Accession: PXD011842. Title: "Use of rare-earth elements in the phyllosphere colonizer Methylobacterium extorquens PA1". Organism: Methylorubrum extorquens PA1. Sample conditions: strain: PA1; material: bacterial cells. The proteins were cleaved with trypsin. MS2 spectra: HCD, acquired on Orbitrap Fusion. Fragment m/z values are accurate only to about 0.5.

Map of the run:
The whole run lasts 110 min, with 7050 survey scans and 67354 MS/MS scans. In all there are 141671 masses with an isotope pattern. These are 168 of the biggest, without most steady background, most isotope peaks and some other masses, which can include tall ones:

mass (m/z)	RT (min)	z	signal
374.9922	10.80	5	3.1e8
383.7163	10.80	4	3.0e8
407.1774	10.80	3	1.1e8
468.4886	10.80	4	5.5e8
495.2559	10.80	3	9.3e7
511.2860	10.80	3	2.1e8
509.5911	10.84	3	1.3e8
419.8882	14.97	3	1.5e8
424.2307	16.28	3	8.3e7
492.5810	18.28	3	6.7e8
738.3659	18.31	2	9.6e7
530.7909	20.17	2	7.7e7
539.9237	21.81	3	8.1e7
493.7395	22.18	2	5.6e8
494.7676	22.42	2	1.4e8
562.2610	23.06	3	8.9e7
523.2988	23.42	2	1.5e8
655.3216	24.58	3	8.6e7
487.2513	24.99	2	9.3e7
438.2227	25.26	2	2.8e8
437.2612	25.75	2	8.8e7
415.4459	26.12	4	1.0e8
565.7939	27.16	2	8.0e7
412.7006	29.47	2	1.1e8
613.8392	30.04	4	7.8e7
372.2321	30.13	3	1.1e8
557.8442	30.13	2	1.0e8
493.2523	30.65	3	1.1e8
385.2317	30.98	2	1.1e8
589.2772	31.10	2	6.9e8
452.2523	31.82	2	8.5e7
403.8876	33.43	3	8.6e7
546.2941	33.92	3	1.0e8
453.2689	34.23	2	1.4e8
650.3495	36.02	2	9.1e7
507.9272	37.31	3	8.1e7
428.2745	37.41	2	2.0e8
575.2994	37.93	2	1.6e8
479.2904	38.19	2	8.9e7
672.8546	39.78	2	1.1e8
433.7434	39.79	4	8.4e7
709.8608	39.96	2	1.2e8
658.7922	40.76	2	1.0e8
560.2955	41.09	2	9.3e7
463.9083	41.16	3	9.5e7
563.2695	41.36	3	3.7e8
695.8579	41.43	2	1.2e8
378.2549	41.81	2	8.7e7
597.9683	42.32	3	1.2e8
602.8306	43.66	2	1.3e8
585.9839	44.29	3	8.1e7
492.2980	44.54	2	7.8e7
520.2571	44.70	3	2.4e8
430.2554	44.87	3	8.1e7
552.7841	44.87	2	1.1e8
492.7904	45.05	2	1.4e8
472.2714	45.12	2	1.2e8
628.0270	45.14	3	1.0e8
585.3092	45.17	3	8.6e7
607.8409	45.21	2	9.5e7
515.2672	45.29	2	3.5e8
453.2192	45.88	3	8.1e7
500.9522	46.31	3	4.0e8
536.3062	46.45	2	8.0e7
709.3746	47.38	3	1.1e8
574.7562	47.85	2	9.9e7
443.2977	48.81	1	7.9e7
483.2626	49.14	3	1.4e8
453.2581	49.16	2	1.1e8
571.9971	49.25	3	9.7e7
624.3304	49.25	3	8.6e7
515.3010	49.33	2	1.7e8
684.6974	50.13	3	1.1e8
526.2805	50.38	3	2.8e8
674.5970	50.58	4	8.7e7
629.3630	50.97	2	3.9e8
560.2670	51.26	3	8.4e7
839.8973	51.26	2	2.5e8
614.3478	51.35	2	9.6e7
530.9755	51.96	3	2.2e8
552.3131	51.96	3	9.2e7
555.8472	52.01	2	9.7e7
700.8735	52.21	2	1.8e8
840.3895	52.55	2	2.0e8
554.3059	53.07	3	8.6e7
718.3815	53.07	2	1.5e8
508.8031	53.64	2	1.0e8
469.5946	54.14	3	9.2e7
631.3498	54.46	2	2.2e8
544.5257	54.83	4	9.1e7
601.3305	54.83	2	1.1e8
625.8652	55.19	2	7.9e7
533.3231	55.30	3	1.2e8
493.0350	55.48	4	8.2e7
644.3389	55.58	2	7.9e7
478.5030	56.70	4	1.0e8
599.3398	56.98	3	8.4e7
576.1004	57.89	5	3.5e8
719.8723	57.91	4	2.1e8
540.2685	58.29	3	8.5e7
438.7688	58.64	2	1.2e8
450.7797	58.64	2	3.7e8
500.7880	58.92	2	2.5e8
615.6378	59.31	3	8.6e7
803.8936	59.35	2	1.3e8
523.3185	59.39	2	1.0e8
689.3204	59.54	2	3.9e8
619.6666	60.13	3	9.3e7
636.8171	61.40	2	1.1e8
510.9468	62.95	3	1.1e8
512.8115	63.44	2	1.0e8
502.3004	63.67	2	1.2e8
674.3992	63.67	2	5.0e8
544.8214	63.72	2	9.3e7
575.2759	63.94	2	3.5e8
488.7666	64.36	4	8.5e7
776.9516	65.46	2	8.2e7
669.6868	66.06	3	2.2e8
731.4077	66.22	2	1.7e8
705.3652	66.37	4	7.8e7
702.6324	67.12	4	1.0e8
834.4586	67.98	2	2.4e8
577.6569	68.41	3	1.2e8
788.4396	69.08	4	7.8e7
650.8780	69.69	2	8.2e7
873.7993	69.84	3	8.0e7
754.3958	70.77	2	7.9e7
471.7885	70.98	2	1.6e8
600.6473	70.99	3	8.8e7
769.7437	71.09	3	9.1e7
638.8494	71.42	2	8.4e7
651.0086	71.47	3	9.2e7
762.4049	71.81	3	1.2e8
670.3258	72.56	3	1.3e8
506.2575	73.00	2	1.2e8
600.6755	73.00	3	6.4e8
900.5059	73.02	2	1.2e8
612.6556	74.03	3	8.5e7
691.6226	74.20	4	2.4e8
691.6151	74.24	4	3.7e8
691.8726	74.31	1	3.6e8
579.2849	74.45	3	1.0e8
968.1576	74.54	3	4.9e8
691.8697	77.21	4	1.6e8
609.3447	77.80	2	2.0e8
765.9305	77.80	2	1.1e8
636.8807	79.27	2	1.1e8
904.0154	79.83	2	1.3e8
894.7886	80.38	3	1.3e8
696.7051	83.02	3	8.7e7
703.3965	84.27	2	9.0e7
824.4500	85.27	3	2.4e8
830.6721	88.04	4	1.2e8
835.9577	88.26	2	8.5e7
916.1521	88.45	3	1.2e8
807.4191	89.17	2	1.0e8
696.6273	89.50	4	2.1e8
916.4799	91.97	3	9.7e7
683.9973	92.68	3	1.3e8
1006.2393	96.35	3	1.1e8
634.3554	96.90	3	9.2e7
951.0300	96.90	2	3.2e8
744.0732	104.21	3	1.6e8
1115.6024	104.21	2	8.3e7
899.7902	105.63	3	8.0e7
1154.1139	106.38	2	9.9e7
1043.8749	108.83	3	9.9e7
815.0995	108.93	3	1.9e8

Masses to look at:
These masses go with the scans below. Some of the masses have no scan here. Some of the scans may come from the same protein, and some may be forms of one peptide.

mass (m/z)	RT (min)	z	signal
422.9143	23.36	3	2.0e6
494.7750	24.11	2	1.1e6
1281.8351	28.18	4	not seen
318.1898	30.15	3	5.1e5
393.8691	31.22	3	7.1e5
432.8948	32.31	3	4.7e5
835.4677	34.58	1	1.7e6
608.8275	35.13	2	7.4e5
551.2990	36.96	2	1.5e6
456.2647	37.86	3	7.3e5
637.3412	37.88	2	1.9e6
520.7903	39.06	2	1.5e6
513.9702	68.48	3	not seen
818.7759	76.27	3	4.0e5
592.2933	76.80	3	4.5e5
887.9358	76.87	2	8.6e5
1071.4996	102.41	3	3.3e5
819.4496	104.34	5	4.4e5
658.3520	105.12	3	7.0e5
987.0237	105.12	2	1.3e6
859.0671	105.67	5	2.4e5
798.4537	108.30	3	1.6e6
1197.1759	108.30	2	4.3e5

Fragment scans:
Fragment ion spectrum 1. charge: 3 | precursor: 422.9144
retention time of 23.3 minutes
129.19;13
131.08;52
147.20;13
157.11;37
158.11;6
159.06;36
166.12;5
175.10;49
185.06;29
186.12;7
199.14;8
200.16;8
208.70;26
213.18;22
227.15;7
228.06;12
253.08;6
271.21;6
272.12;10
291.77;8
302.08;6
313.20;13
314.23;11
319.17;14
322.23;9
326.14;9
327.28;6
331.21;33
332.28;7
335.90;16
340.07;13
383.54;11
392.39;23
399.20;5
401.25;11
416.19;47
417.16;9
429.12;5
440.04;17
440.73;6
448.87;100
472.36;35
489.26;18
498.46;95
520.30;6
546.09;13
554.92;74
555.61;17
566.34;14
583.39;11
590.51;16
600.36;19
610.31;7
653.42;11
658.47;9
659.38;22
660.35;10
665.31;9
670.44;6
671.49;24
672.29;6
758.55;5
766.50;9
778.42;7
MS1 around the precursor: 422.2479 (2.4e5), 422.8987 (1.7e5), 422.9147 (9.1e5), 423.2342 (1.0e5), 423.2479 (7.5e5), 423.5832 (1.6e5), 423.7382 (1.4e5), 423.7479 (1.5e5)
Possible sequences:
* SALVIISHDRR - confident
Annotated peaks: {"448.87": "y7++", "498.46": "y8++", "554.92": "y9++", "131.08": "a2", "175.10": "y1", "157.11": "y1-H2O", "159.06": "b2", "331.21": "y2", "392.39": "y6++", "590.51": "y10++", "335.90": "y5++", "566.34": "y4-NH3", "313.20": "y2-H2O", "583.39": "y4", "272.12": "b3", "670.44": "y5", "429.12": "y3-NH3", "166.12": "y2++"}

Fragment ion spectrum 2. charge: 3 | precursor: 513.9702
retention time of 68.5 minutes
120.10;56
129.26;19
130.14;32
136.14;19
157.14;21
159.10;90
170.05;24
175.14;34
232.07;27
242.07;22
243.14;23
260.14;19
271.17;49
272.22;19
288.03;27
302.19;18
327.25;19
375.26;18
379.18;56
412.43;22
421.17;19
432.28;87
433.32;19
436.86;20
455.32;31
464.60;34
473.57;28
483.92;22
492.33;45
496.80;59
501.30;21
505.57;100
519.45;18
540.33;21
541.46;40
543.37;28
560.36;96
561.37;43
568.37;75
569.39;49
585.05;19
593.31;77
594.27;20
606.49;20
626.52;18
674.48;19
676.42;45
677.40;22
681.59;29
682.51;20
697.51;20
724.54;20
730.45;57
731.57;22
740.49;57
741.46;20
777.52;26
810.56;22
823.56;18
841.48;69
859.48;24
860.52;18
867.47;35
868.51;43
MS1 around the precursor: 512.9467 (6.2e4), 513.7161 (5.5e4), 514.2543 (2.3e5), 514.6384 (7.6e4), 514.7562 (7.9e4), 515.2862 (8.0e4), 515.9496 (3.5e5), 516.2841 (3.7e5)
Possible sequences:
* GRLGALIEGIQGSLR - confident
Annotated peaks: {"560.36": "y5", "432.28": "y4", "568.37": "b6", "730.45": "y7", "561.37": "y5 isotope", "867.47": "b9", "175.14": "y1", "455.32": "b5", "681.59": "b7", "543.37": "y10++ or y5-NH3", "859.48": "y8", "731.57": "y7 isotope", "810.56": "b8", "157.14": "y1-H2O", "327.25": "b3", "433.32": "y4 isotope", "674.48": "b14-H2O++", "375.26": "y3"}

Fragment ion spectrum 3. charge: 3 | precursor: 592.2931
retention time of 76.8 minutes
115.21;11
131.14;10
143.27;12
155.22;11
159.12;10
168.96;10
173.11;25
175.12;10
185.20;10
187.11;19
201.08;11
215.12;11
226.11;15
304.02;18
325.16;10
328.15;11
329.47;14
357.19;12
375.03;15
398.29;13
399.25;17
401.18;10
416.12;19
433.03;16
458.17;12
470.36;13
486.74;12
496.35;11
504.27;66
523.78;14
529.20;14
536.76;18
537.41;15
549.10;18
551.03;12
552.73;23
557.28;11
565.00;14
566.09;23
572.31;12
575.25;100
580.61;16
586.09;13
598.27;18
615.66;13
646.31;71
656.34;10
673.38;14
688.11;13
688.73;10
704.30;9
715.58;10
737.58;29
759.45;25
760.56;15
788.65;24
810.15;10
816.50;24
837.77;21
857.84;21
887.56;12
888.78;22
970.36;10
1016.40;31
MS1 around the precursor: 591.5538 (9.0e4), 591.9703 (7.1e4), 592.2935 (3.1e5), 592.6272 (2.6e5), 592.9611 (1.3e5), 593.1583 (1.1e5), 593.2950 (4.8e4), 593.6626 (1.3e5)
Possible sequences:
* ATAMLGAAEAELAAAEER - confident
Annotated peaks: {"575.25": "y5", "646.31": "y6", "504.27": "y4", "1016.40": "b11", "173.11": "b2", "759.45": "y7", "816.50": "b9", "304.02": "y2", "598.27": "b7-H2O", "433.03": "y3", "580.61": "y11++", "375.03": "b4", "226.11": "b3-H2O", "760.56": "y7 isotope", "357.19": "b4-H2O", "887.56": "b10", "557.28": "y5-H2O", "175.12": "y1"}

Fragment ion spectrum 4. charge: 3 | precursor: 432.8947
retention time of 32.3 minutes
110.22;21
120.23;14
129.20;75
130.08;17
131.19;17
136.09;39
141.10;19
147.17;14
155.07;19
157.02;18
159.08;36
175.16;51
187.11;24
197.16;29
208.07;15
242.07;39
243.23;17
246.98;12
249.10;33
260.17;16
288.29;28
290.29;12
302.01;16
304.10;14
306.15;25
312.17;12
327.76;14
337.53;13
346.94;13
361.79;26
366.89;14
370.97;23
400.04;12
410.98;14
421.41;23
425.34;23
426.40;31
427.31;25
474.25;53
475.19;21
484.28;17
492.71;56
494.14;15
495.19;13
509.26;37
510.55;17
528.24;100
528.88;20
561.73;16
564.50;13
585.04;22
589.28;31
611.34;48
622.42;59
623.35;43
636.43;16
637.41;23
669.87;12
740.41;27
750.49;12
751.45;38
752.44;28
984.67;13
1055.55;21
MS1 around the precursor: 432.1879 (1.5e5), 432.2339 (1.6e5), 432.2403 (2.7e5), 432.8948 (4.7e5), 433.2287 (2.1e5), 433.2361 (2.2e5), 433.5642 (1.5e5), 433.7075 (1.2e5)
Possible sequences:
* KIADEEHWLR - confident
Annotated peaks: {"528.24": "y8++", "492.71": "y7++", "474.25": "y3", "175.16": "y1", "611.34": "y4", "242.07": "b2", "159.08": "W immonium", "288.29": "y2", "740.41": "y5", "306.15": "y4++", "370.97": "y5++", "585.04": "y9++", "475.19": "y3 isotope", "110.22": "H immonium", "1055.55": "y8", "561.73": "b9++"}

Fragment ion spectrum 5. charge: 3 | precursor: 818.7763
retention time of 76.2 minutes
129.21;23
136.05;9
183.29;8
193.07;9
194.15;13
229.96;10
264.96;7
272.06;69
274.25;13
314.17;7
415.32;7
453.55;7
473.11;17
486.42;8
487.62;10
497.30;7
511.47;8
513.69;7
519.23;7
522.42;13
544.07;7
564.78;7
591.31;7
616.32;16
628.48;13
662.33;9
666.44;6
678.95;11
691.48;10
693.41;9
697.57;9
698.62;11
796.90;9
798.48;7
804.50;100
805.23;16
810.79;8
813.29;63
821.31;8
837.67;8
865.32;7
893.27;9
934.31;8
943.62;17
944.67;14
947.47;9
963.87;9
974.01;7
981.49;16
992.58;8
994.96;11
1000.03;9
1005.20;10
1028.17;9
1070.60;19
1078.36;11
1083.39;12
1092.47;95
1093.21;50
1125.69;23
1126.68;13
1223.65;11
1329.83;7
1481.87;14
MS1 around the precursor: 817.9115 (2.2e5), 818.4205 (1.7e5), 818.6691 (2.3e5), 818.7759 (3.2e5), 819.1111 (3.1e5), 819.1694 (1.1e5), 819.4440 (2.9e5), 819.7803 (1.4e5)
Possible sequences: none found

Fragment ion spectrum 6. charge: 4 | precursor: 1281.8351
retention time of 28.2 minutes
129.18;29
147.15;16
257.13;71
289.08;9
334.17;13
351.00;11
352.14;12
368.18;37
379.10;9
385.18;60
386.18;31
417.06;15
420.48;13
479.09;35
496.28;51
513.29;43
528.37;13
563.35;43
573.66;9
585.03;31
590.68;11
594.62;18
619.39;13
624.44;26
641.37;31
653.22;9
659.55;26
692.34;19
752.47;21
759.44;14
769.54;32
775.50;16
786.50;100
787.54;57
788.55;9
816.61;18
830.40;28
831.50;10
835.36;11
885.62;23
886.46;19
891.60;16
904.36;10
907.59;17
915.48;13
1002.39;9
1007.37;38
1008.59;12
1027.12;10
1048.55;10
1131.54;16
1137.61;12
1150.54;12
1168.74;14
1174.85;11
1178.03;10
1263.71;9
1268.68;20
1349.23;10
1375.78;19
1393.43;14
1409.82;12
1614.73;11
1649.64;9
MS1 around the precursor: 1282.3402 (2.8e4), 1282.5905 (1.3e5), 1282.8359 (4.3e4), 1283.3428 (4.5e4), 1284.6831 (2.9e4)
Possible sequences: unassigned

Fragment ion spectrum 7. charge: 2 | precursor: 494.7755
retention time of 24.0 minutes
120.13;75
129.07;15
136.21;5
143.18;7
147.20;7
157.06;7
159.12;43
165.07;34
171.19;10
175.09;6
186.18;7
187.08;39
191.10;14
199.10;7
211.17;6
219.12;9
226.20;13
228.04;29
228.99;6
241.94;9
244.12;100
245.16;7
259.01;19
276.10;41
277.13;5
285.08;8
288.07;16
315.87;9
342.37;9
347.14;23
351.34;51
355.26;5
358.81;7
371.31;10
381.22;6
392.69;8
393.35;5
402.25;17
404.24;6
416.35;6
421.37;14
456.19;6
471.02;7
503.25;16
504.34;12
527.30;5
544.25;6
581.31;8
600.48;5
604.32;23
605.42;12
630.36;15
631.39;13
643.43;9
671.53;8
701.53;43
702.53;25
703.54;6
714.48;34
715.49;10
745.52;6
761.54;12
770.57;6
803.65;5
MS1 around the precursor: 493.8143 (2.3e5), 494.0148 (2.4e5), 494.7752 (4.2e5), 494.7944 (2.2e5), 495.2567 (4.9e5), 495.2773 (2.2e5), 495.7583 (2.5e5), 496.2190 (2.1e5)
Possible sequences:
* [+43.0058]-LSDLQTLR - leaning
* SVTPTGSIAR - doubtful
Annotated peaks for the leading candidate: {"244.12": "b2", "701.53": "b6", "702.53": "b6 isotope", "288.07": "y2", "630.36": "y5", "129.07": "a1", "226.20": "b2-H2O", "371.31": "y3-H2O", "315.87": "y5++", "175.09": "y1", "745.52": "y6", "600.48": "b5"}

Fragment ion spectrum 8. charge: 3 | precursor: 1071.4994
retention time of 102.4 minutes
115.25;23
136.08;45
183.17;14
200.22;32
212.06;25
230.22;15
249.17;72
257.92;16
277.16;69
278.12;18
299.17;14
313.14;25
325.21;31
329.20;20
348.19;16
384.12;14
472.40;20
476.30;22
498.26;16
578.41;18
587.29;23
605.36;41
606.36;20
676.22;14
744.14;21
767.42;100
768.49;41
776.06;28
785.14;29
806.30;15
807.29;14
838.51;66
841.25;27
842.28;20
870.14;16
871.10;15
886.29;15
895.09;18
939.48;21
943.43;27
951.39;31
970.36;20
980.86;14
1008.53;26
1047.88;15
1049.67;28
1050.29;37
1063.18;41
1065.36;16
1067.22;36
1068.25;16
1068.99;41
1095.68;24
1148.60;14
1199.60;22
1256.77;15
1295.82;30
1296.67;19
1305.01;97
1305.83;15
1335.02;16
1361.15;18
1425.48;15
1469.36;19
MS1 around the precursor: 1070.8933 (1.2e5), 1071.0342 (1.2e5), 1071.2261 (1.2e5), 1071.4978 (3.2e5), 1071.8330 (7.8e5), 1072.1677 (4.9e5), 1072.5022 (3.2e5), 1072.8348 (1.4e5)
Possible sequences:
* YLAQEPDFSGFETTLAFAESGLAPGDDAHR - fairly confident
Annotated peaks: {"767.42": "y7", "1305.01": "y25++", "249.17": "a2", "277.16": "b2", "838.51": "y8", "136.08": "Y immonium", "605.36": "b5", "768.49": "y7 isotope", "951.39": "y9", "1295.82": "y13 or y25-H2O++", "1008.53": "y10", "1095.68": "y11", "587.29": "b5-H2O", "476.30": "b4", "606.36": "b5 isotope", "348.19": "b3", "498.26": "y4", "886.29": "b16++"}

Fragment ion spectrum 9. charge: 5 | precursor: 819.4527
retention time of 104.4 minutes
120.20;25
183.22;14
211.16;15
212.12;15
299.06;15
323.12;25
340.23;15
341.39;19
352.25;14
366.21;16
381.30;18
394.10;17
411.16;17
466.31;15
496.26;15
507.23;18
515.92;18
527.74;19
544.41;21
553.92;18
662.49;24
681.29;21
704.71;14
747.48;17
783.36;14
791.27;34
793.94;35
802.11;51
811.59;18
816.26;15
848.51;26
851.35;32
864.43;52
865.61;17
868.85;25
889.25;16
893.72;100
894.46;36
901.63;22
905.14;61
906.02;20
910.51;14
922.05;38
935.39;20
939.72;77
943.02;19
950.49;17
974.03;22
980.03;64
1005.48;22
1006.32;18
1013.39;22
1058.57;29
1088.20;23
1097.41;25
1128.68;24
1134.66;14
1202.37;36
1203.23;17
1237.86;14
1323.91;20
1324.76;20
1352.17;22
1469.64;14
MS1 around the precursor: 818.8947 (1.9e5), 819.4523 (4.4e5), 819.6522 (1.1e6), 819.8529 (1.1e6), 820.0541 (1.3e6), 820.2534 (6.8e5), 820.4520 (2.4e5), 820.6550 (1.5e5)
Possible sequences:
* AGPNAIVALNHVSFLDAPLALSLLDKEPVFAIDHGIAQR - fairly confident
Annotated peaks: {"980.03": "y27+++", "905.14": "y16++", "802.11": "y22+++", "1202.37": "y22++", "894.46": "b18++", "791.27": "y14++", "1058.57": "b11", "848.51": "y15++", "323.12": "b4-NH3", "1097.41": "y20++", "120.20": "F immonium", "662.49": "y12++", "1088.20": "y20-H2O++", "901.63": "y25+++", "1352.17": "y25++", "544.41": "y5", "681.29": "y6", "1323.91": "y12", "1324.76": "y12 isotope", "341.39": "y6++", "507.23": "b6-NH3", "394.10": "b5-NH3", "411.16": "b5", "496.26": "a6", "340.23": "b4", "1237.86": "y23++"}

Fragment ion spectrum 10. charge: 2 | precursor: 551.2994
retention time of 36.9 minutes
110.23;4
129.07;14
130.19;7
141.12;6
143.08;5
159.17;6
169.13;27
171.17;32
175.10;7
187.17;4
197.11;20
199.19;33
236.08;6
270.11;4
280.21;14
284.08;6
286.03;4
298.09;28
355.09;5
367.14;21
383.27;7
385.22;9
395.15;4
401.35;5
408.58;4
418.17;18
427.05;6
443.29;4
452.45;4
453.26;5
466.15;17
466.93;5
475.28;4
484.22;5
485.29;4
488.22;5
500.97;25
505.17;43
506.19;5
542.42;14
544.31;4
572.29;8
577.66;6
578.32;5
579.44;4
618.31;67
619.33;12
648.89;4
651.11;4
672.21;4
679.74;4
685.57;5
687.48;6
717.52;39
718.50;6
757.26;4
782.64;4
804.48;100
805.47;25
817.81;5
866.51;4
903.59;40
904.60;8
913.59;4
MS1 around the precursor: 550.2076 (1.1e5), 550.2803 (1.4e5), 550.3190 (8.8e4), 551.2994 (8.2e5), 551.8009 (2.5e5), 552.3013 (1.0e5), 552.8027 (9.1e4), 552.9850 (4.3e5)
Possible sequences:
* TPVSVLSGGER - confident
Annotated peaks: {"804.48": "y8", "618.31": "y6", "505.17": "y5", "903.59": "y9", "717.52": "y7", "199.19": "b2", "171.17": "a2", "298.09": "b3", "805.47": "y8 isotope", "500.97": "y10++", "367.14": "b4-H2O", "418.17": "y4", "466.15": "b5-H2O", "542.42": "precursor-H2O++", "280.21": "b3-H2O", "619.33": "y6 isotope", "385.22": "b4", "904.60": "y9 isotope", "175.10": "y1", "718.50": "y7 isotope", "488.22": "y5-NH3", "506.19": "y5 isotope", "484.22": "b5", "270.11": "a3"}

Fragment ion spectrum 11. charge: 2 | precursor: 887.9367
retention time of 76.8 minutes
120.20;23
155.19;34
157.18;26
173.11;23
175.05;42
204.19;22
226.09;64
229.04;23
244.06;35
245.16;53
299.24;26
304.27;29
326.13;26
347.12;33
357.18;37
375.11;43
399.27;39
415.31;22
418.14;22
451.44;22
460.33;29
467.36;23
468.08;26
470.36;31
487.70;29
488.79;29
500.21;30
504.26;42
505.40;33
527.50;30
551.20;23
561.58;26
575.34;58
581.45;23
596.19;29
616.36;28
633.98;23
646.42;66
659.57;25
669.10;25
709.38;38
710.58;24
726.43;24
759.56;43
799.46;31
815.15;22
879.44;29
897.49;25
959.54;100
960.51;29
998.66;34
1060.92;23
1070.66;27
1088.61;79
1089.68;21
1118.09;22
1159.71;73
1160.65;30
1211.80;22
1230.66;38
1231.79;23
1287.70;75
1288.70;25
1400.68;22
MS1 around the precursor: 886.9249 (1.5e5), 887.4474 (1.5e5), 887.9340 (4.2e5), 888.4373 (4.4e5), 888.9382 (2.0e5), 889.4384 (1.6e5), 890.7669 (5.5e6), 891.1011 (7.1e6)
The same neutral mass as scan 3, in a different charge state and at about the same time. The peaks in common include that scan's b2, b4, y1, y2, y4, y5, y6 and y7.
Possible sequences:
* ATAMLGAAEAELAAAEER - confident
Annotated peaks: {"959.54": "y9", "1088.61": "y10", "1287.70": "y13", "1159.71": "y11", "646.42": "y6", "226.09": "b3-H2O", "575.34": "y5", "759.56": "y7", "375.11": "b4", "175.05": "y1", "504.26": "y4", "1230.66": "y12", "357.18": "b4-H2O", "244.06": "b3", "155.19": "b2-H2O", "470.36": "b5-H2O", "1160.65": "y11 isotope", "304.27": "y2", "460.33": "a5", "960.51": "y9 isotope", "616.36": "b7", "1070.66": "y10-H2O", "157.18": "y1-H2O", "1288.70": "y13 isotope", "1231.79": "y12 isotope", "173.11": "b2", "415.31": "y3-H2O", "1400.68": "y14", "1089.68": "y10 isotope"}

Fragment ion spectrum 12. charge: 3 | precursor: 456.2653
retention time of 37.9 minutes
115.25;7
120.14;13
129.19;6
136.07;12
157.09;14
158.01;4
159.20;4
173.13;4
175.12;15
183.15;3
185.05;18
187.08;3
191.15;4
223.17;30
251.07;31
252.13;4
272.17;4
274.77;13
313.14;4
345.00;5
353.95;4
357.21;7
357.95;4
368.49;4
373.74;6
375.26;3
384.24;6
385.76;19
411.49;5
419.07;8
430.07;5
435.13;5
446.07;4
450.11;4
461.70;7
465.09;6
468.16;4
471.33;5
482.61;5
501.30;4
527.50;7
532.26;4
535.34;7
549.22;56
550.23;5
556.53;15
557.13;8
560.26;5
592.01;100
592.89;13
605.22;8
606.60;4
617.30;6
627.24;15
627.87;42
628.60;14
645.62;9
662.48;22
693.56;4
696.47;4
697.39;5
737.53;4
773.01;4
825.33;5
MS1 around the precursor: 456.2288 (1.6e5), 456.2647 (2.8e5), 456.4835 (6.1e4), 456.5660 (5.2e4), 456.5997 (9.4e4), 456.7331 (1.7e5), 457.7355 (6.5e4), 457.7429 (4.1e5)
Possible sequences:
* IAAGLVEPDRAVR - confident
Annotated peaks: {"592.01": "y11++", "251.07": "y4++", "185.05": "b2", "556.53": "y10++", "627.24": "y12++", "175.12": "y1", "157.09": "a2 or y1-H2O", "357.21": "y6++", "471.33": "y8++", "313.14": "b4", "501.30": "y4"}

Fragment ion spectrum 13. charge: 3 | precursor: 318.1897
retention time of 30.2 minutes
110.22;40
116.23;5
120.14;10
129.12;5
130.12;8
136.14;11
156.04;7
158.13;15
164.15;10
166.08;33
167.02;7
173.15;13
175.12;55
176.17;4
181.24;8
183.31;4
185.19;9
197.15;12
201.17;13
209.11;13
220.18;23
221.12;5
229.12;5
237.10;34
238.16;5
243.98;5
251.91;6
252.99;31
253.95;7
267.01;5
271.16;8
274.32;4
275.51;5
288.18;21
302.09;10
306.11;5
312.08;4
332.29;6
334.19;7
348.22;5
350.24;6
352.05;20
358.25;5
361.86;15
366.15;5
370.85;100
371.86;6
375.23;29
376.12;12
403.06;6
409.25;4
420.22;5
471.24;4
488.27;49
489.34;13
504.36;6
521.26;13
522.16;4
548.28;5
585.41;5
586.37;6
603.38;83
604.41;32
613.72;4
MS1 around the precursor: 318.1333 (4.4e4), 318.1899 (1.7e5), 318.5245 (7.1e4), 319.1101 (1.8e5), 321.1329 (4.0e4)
Possible sequences:
* IVHDLSLR - confident
Annotated peaks: {"370.85": "y6++", "603.38": "y5", "175.12": "y1", "488.27": "y4", "110.22": "H immonium", "604.41": "y5 isotope", "375.23": "y3", "288.18": "y2", "158.13": "y1-NH3", "361.86": "y6-H2O++", "489.34": "y4 isotope", "302.09": "y5++", "185.19": "a2", "271.16": "y2-NH3", "350.24": "b3", "358.25": "y3-NH3", "420.22": "y7++"}

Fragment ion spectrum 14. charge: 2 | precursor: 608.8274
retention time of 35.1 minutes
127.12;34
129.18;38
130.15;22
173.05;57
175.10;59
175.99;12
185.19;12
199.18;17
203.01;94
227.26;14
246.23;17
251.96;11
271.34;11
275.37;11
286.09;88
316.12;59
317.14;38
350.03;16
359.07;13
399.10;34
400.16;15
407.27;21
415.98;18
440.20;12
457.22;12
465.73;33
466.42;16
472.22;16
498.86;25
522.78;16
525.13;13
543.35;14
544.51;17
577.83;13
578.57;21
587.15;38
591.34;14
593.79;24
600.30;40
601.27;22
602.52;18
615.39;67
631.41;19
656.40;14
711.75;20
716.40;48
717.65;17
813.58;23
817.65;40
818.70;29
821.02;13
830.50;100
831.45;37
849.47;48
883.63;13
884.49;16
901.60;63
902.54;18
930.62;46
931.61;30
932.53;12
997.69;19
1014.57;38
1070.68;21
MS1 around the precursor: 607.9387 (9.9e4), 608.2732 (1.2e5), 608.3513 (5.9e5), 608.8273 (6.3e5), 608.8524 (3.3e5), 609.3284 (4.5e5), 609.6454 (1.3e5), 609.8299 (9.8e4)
Possible sequences:
* AMLANTAQVAAR - confident
Annotated peaks: {"830.50": "y8", "203.01": "b2", "615.39": "y6", "901.60": "y9", "175.10": "y1 or a2", "316.12": "b3", "716.40": "y7", "600.30": "precursor-H2O++", "1014.57": "y10", "831.45": "y8 isotope", "415.98": "y8++", "902.54": "y9 isotope", "246.23": "y2", "884.49": "y9-NH3"}

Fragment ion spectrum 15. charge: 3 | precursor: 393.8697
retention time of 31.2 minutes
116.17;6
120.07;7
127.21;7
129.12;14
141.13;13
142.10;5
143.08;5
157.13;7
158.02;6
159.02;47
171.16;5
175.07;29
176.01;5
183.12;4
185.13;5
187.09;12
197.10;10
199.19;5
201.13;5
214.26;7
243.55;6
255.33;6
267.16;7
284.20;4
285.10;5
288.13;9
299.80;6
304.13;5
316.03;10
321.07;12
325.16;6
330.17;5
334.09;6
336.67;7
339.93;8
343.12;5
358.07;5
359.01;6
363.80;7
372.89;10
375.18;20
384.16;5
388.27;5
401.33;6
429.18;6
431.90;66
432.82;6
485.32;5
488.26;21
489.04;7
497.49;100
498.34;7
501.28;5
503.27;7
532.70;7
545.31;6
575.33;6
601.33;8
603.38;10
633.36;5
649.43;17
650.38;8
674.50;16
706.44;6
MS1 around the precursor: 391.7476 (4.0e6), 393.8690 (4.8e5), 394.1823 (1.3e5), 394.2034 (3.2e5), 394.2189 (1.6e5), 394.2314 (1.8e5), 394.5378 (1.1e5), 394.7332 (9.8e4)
Possible sequences:
* DAMGRPTYLR - confident
Annotated peaks: {"497.49": "y8++", "431.90": "y7++", "159.02": "a2", "175.07": "y1", "488.26": "y8-H2O++", "375.18": "b4", "649.43": "y5", "187.09": "b2", "288.13": "y2", "650.38": "y5 isotope"}

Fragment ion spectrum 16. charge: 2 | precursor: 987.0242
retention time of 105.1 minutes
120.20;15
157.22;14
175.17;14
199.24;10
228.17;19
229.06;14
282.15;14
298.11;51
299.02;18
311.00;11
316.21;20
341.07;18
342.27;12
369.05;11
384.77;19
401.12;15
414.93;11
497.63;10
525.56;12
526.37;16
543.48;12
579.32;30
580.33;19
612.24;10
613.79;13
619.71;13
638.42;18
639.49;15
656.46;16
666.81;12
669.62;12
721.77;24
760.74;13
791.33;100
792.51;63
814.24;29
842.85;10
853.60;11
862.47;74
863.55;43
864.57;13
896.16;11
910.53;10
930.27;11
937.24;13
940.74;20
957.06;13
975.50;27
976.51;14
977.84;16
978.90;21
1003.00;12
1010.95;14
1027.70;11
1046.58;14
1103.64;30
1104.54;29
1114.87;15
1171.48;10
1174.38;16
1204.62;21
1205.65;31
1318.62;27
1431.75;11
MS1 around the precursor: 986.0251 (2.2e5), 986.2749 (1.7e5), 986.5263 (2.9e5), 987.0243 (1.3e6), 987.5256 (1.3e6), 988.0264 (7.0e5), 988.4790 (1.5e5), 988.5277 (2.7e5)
Possible sequences:
* TTLINLLTGALAPDSGEMR - confident
Annotated peaks: {"791.33": "y7", "862.47": "y8", "792.51": "y7 isotope", "298.11": "b3-H2O", "863.55": "y8 isotope", "579.32": "y5", "1103.64": "y11", "975.50": "y9", "1204.62": "y12", "316.21": "b3", "638.42": "b6-H2O", "656.46": "b6", "526.37": "b5-NH3", "1046.58": "y10", "976.51": "y9 isotope", "175.17": "y1 or a2", "157.22": "y1-H2O", "543.48": "b5 or y11-H2O++", "853.60": "b8-NH3", "910.53": "b9-NH3"}

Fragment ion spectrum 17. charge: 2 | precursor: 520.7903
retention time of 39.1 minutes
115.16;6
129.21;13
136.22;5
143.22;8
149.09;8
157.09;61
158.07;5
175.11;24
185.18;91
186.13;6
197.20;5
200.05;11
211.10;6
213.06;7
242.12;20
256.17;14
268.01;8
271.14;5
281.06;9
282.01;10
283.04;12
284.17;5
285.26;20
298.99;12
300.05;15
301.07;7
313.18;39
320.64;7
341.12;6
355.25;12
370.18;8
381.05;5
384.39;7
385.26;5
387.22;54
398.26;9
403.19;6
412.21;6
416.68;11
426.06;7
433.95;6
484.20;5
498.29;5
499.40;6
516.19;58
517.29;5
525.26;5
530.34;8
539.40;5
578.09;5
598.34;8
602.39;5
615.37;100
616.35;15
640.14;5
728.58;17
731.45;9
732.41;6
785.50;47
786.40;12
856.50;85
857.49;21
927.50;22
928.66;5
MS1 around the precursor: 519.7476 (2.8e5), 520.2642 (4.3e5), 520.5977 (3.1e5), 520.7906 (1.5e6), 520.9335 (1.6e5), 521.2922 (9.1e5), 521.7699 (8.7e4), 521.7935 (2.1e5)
Against scan 12, this peptide measures about 326.21 Da lighter. Recurring here: that scan's b2, b4 and y1.
Possible sequences:
* IAAGLVEPDR - confident
Annotated peaks: {"615.37": "y5", "185.18": "b2", "856.50": "y8", "157.09": "a2 or y1-H2O", "516.19": "y4", "387.22": "y3", "785.50": "y7", "313.18": "b4", "175.11": "y1", "927.50": "y9", "857.49": "y8 isotope", "285.26": "a4", "728.58": "y6", "616.35": "y5 isotope", "256.17": "b3", "786.40": "y7 isotope", "398.26": "a5", "370.18": "y3-NH3", "598.34": "y5-NH3", "928.66": "y9 isotope", "498.29": "y4-H2O", "525.26": "b6", "517.29": "y4 isotope"}

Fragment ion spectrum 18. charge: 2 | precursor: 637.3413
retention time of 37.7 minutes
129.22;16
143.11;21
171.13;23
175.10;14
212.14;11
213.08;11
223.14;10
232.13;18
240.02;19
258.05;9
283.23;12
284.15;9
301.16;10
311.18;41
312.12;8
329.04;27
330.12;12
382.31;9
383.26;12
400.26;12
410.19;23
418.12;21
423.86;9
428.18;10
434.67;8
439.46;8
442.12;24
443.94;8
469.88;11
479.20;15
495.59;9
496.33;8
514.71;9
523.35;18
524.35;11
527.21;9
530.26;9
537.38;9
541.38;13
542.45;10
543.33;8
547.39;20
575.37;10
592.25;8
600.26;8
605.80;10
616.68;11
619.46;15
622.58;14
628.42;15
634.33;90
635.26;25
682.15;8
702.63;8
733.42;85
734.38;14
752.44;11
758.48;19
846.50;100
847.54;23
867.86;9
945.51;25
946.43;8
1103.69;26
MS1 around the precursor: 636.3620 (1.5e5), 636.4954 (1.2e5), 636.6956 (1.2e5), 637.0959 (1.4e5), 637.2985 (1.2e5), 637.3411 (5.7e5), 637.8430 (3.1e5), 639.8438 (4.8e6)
Possible sequences:
* VAGTVLVSEGEGR - confident
Annotated peaks: {"846.50": "y8", "634.33": "y6", "733.42": "y7", "311.18": "b4-H2O", "1103.69": "y11", "635.26": "y6 isotope", "945.51": "y9", "410.19": "b5-H2O", "847.54": "y8 isotope", "171.13": "b2", "143.11": "a2", "418.12": "y4", "547.39": "y5", "523.35": "b6-H2O", "232.13": "y2", "628.42": "precursor-H2O++", "734.38": "y7 isotope", "175.10": "y1", "541.38": "b6", "400.26": "a5 or y4-H2O", "301.16": "a4", "428.18": "b5", "423.86": "y8++", "530.26": "y5-NH3", "946.43": "y9 isotope"}

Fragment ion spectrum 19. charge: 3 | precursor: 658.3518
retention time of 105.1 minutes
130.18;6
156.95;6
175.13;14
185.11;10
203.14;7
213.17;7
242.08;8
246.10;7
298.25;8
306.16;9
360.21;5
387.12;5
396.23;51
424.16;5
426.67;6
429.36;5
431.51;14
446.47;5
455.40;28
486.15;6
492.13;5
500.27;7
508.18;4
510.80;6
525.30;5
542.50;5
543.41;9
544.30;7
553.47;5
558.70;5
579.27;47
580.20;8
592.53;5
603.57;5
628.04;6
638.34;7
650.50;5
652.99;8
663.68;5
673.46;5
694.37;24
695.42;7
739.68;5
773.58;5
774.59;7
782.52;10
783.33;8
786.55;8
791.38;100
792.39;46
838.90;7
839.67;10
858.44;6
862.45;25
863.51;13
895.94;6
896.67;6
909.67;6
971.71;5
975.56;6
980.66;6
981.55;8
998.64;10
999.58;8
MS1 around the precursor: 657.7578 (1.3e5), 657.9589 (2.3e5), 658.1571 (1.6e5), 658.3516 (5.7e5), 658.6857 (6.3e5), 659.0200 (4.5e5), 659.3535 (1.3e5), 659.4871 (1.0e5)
The same neutral mass as scan 16, in a different charge state and at about the same time. The peaks in common include scan 16's y5, y7, y8 and y9.
Possible sequences:
* TTLINLLTGALAPDSGEMR - confident
Annotated peaks: {"791.38": "y7", "396.23": "y7++", "579.27": "y5", "792.39": "y7 isotope", "455.40": "b9-H2O++", "862.45": "y8", "694.37": "y6", "175.13": "y1", "863.51": "y8 isotope", "185.11": "b2-H2O", "998.64": "b10", "306.16": "y2", "543.41": "b5 or y11-H2O++", "298.25": "b3-H2O", "580.20": "y5 isotope", "999.58": "b10 isotope", "203.14": "b2", "695.42": "y6 isotope", "980.66": "b10-H2O", "975.56": "y9", "525.30": "b5-H2O", "429.36": "b4"}

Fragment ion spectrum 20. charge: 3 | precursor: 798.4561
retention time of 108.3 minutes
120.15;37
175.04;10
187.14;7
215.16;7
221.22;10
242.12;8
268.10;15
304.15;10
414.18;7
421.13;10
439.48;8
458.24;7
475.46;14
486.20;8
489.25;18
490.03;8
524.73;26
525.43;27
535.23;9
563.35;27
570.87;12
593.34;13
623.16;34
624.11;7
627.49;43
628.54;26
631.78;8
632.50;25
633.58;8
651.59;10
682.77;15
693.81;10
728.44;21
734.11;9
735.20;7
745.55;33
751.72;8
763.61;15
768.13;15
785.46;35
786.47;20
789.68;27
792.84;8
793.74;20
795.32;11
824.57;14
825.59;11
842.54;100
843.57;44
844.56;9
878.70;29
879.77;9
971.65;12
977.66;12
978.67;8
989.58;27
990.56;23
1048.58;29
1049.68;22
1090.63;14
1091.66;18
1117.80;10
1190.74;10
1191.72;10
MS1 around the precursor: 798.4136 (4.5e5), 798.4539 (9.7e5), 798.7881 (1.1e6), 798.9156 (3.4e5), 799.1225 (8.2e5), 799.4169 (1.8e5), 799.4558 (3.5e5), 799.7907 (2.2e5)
Possible sequences:
* AAPPLLTLQDVALTFGGTPLIER - fairly confident
Annotated peaks: {"842.54": "y8", "843.57": "y8 isotope", "627.49": "y5", "120.15": "F immonium", "785.46": "y7", "989.58": "y9", "563.35": "b6", "728.44": "y6", "786.47": "y7 isotope", "824.57": "b17-H2O++ or y8-H2O", "1090.63": "y10", "593.34": "y11-H2O++", "304.15": "y2", "175.04": "y1", "1190.74": "b12"}

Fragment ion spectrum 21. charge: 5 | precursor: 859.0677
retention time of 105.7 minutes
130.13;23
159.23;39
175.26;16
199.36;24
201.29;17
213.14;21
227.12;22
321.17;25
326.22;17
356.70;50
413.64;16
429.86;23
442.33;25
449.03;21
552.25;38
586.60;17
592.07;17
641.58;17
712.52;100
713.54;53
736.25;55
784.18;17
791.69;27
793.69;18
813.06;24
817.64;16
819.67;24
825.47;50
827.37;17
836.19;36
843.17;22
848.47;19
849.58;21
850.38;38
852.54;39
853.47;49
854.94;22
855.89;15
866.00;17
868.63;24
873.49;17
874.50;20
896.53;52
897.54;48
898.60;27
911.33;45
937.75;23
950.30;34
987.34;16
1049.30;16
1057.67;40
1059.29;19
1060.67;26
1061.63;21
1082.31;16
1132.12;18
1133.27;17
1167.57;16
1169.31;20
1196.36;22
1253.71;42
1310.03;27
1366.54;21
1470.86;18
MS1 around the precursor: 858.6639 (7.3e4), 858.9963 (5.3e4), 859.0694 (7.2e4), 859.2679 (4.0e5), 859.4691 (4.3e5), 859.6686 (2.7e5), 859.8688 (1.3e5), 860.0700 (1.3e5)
Possible sequences:
* RTALAQALAPEPDILLLDEPTNHLDLPAIEWLESELKR - fairly confident
Annotated peaks: {"712.52": "b7", "736.25": "y12++", "713.54": "b7 isotope", "896.53": "b9", "825.47": "b8", "356.70": "b7++", "911.33": "y23+++", "1057.67": "y27+++", "159.23": "W immonium", "836.19": "y21+++", "1310.03": "y22++", "1060.67": "y8", "321.17": "b6++", "442.33": "b4", "1061.63": "y8 isotope", "449.03": "b9++", "1366.54": "y23++", "874.50": "y7", "1470.86": "y12", "175.26": "y1", "413.64": "b8++"}

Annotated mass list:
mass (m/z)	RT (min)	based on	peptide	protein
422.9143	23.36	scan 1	SALVIISHDRR	uup
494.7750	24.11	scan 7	[+43.0058]-LSDLQTLR (uncertain)	uup, if the peptide is right
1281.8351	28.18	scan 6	not assigned	-
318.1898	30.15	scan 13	IVHDLSLR	uup
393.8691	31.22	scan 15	DAMGRPTYLR	Uncharacterized protein (A0A1S1NYC3)
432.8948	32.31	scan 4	KIADEEHWLR	uup
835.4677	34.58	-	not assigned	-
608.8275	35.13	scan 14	AMLANTAQVAAR	Putative bifunctional protein (Aas-like): 2-acylglycerophosphoethanolamine acyltransferase and Acyl-acyl carrier protein synthetase (A0A2N9AUV6)
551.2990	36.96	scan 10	TPVSVLSGGER	uup
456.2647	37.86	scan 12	IAAGLVEPDRAVR	uup
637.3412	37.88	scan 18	VAGTVLVSEGEGR	uup
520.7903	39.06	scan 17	IAAGLVEPDR	uup
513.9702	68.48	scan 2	GRLGALIEGIQGSLR	Putative bifunctional protein (Aas-like): 2-acylglycerophosphoethanolamine acyltransferase and Acyl-acyl carrier protein synthetase (A0A2N9AUV6)
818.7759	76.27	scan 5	not assigned	-
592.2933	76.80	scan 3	ATAMLGAAEAELAAAEER	uup
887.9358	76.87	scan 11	ATAMLGAAEAELAAAEER	uup
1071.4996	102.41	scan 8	YLAQEPDFSGFETTLAFAESGLAPGDDAHR	uup
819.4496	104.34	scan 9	AGPNAIVALNHVSFLDAPLALSLLDKEPVFAIDHGIAQR	Putative bifunctional protein (Aas-like): 2-acylglycerophosphoethanolamine acyltransferase and Acyl-acyl carrier protein synthetase (A0A2N9AUV6)
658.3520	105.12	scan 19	TTLINLLTGALAPDSGEMR	uup
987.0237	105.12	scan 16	TTLINLLTGALAPDSGEMR	uup
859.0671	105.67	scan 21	RTALAQALAPEPDILLLDEPTNHLDLPAIEWLESELKR	uup
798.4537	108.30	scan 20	AAPPLLTLQDVALTFGGTPLIER	uup
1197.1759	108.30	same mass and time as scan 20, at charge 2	AAPPLLTLQDVALTFGGTPLIER	uup

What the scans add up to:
- Scans 1, 3, 4, 8, 10, 11, 12, 13, 16, 17, 18, 19, 20 and 21: 12 peptides of ATP-binding protein Uup (uup, A0AAX3W9Y0, Methylorubrum extorquens). These scans cover residues 2-24, 51-63, 73-102, 128-165, 168-178, 226-235, 298-305, 323-341, 401-411, 468-480 and 577-594 of its 607 residues. Scan 7 may belong here too.
- Scans 2, 9 and 14: 3 peptides of Putative bifunctional protein (Aas-like): 2-acylglycerophosphoethanolamine acyltransferase and Acyl-acyl carrier protein synthetase (TK0001_4507, A0A2N9AUV6, Methylorubrum extorquens). These scans cover residues 451-489, 744-758 and 815-826 of its 1138 residues.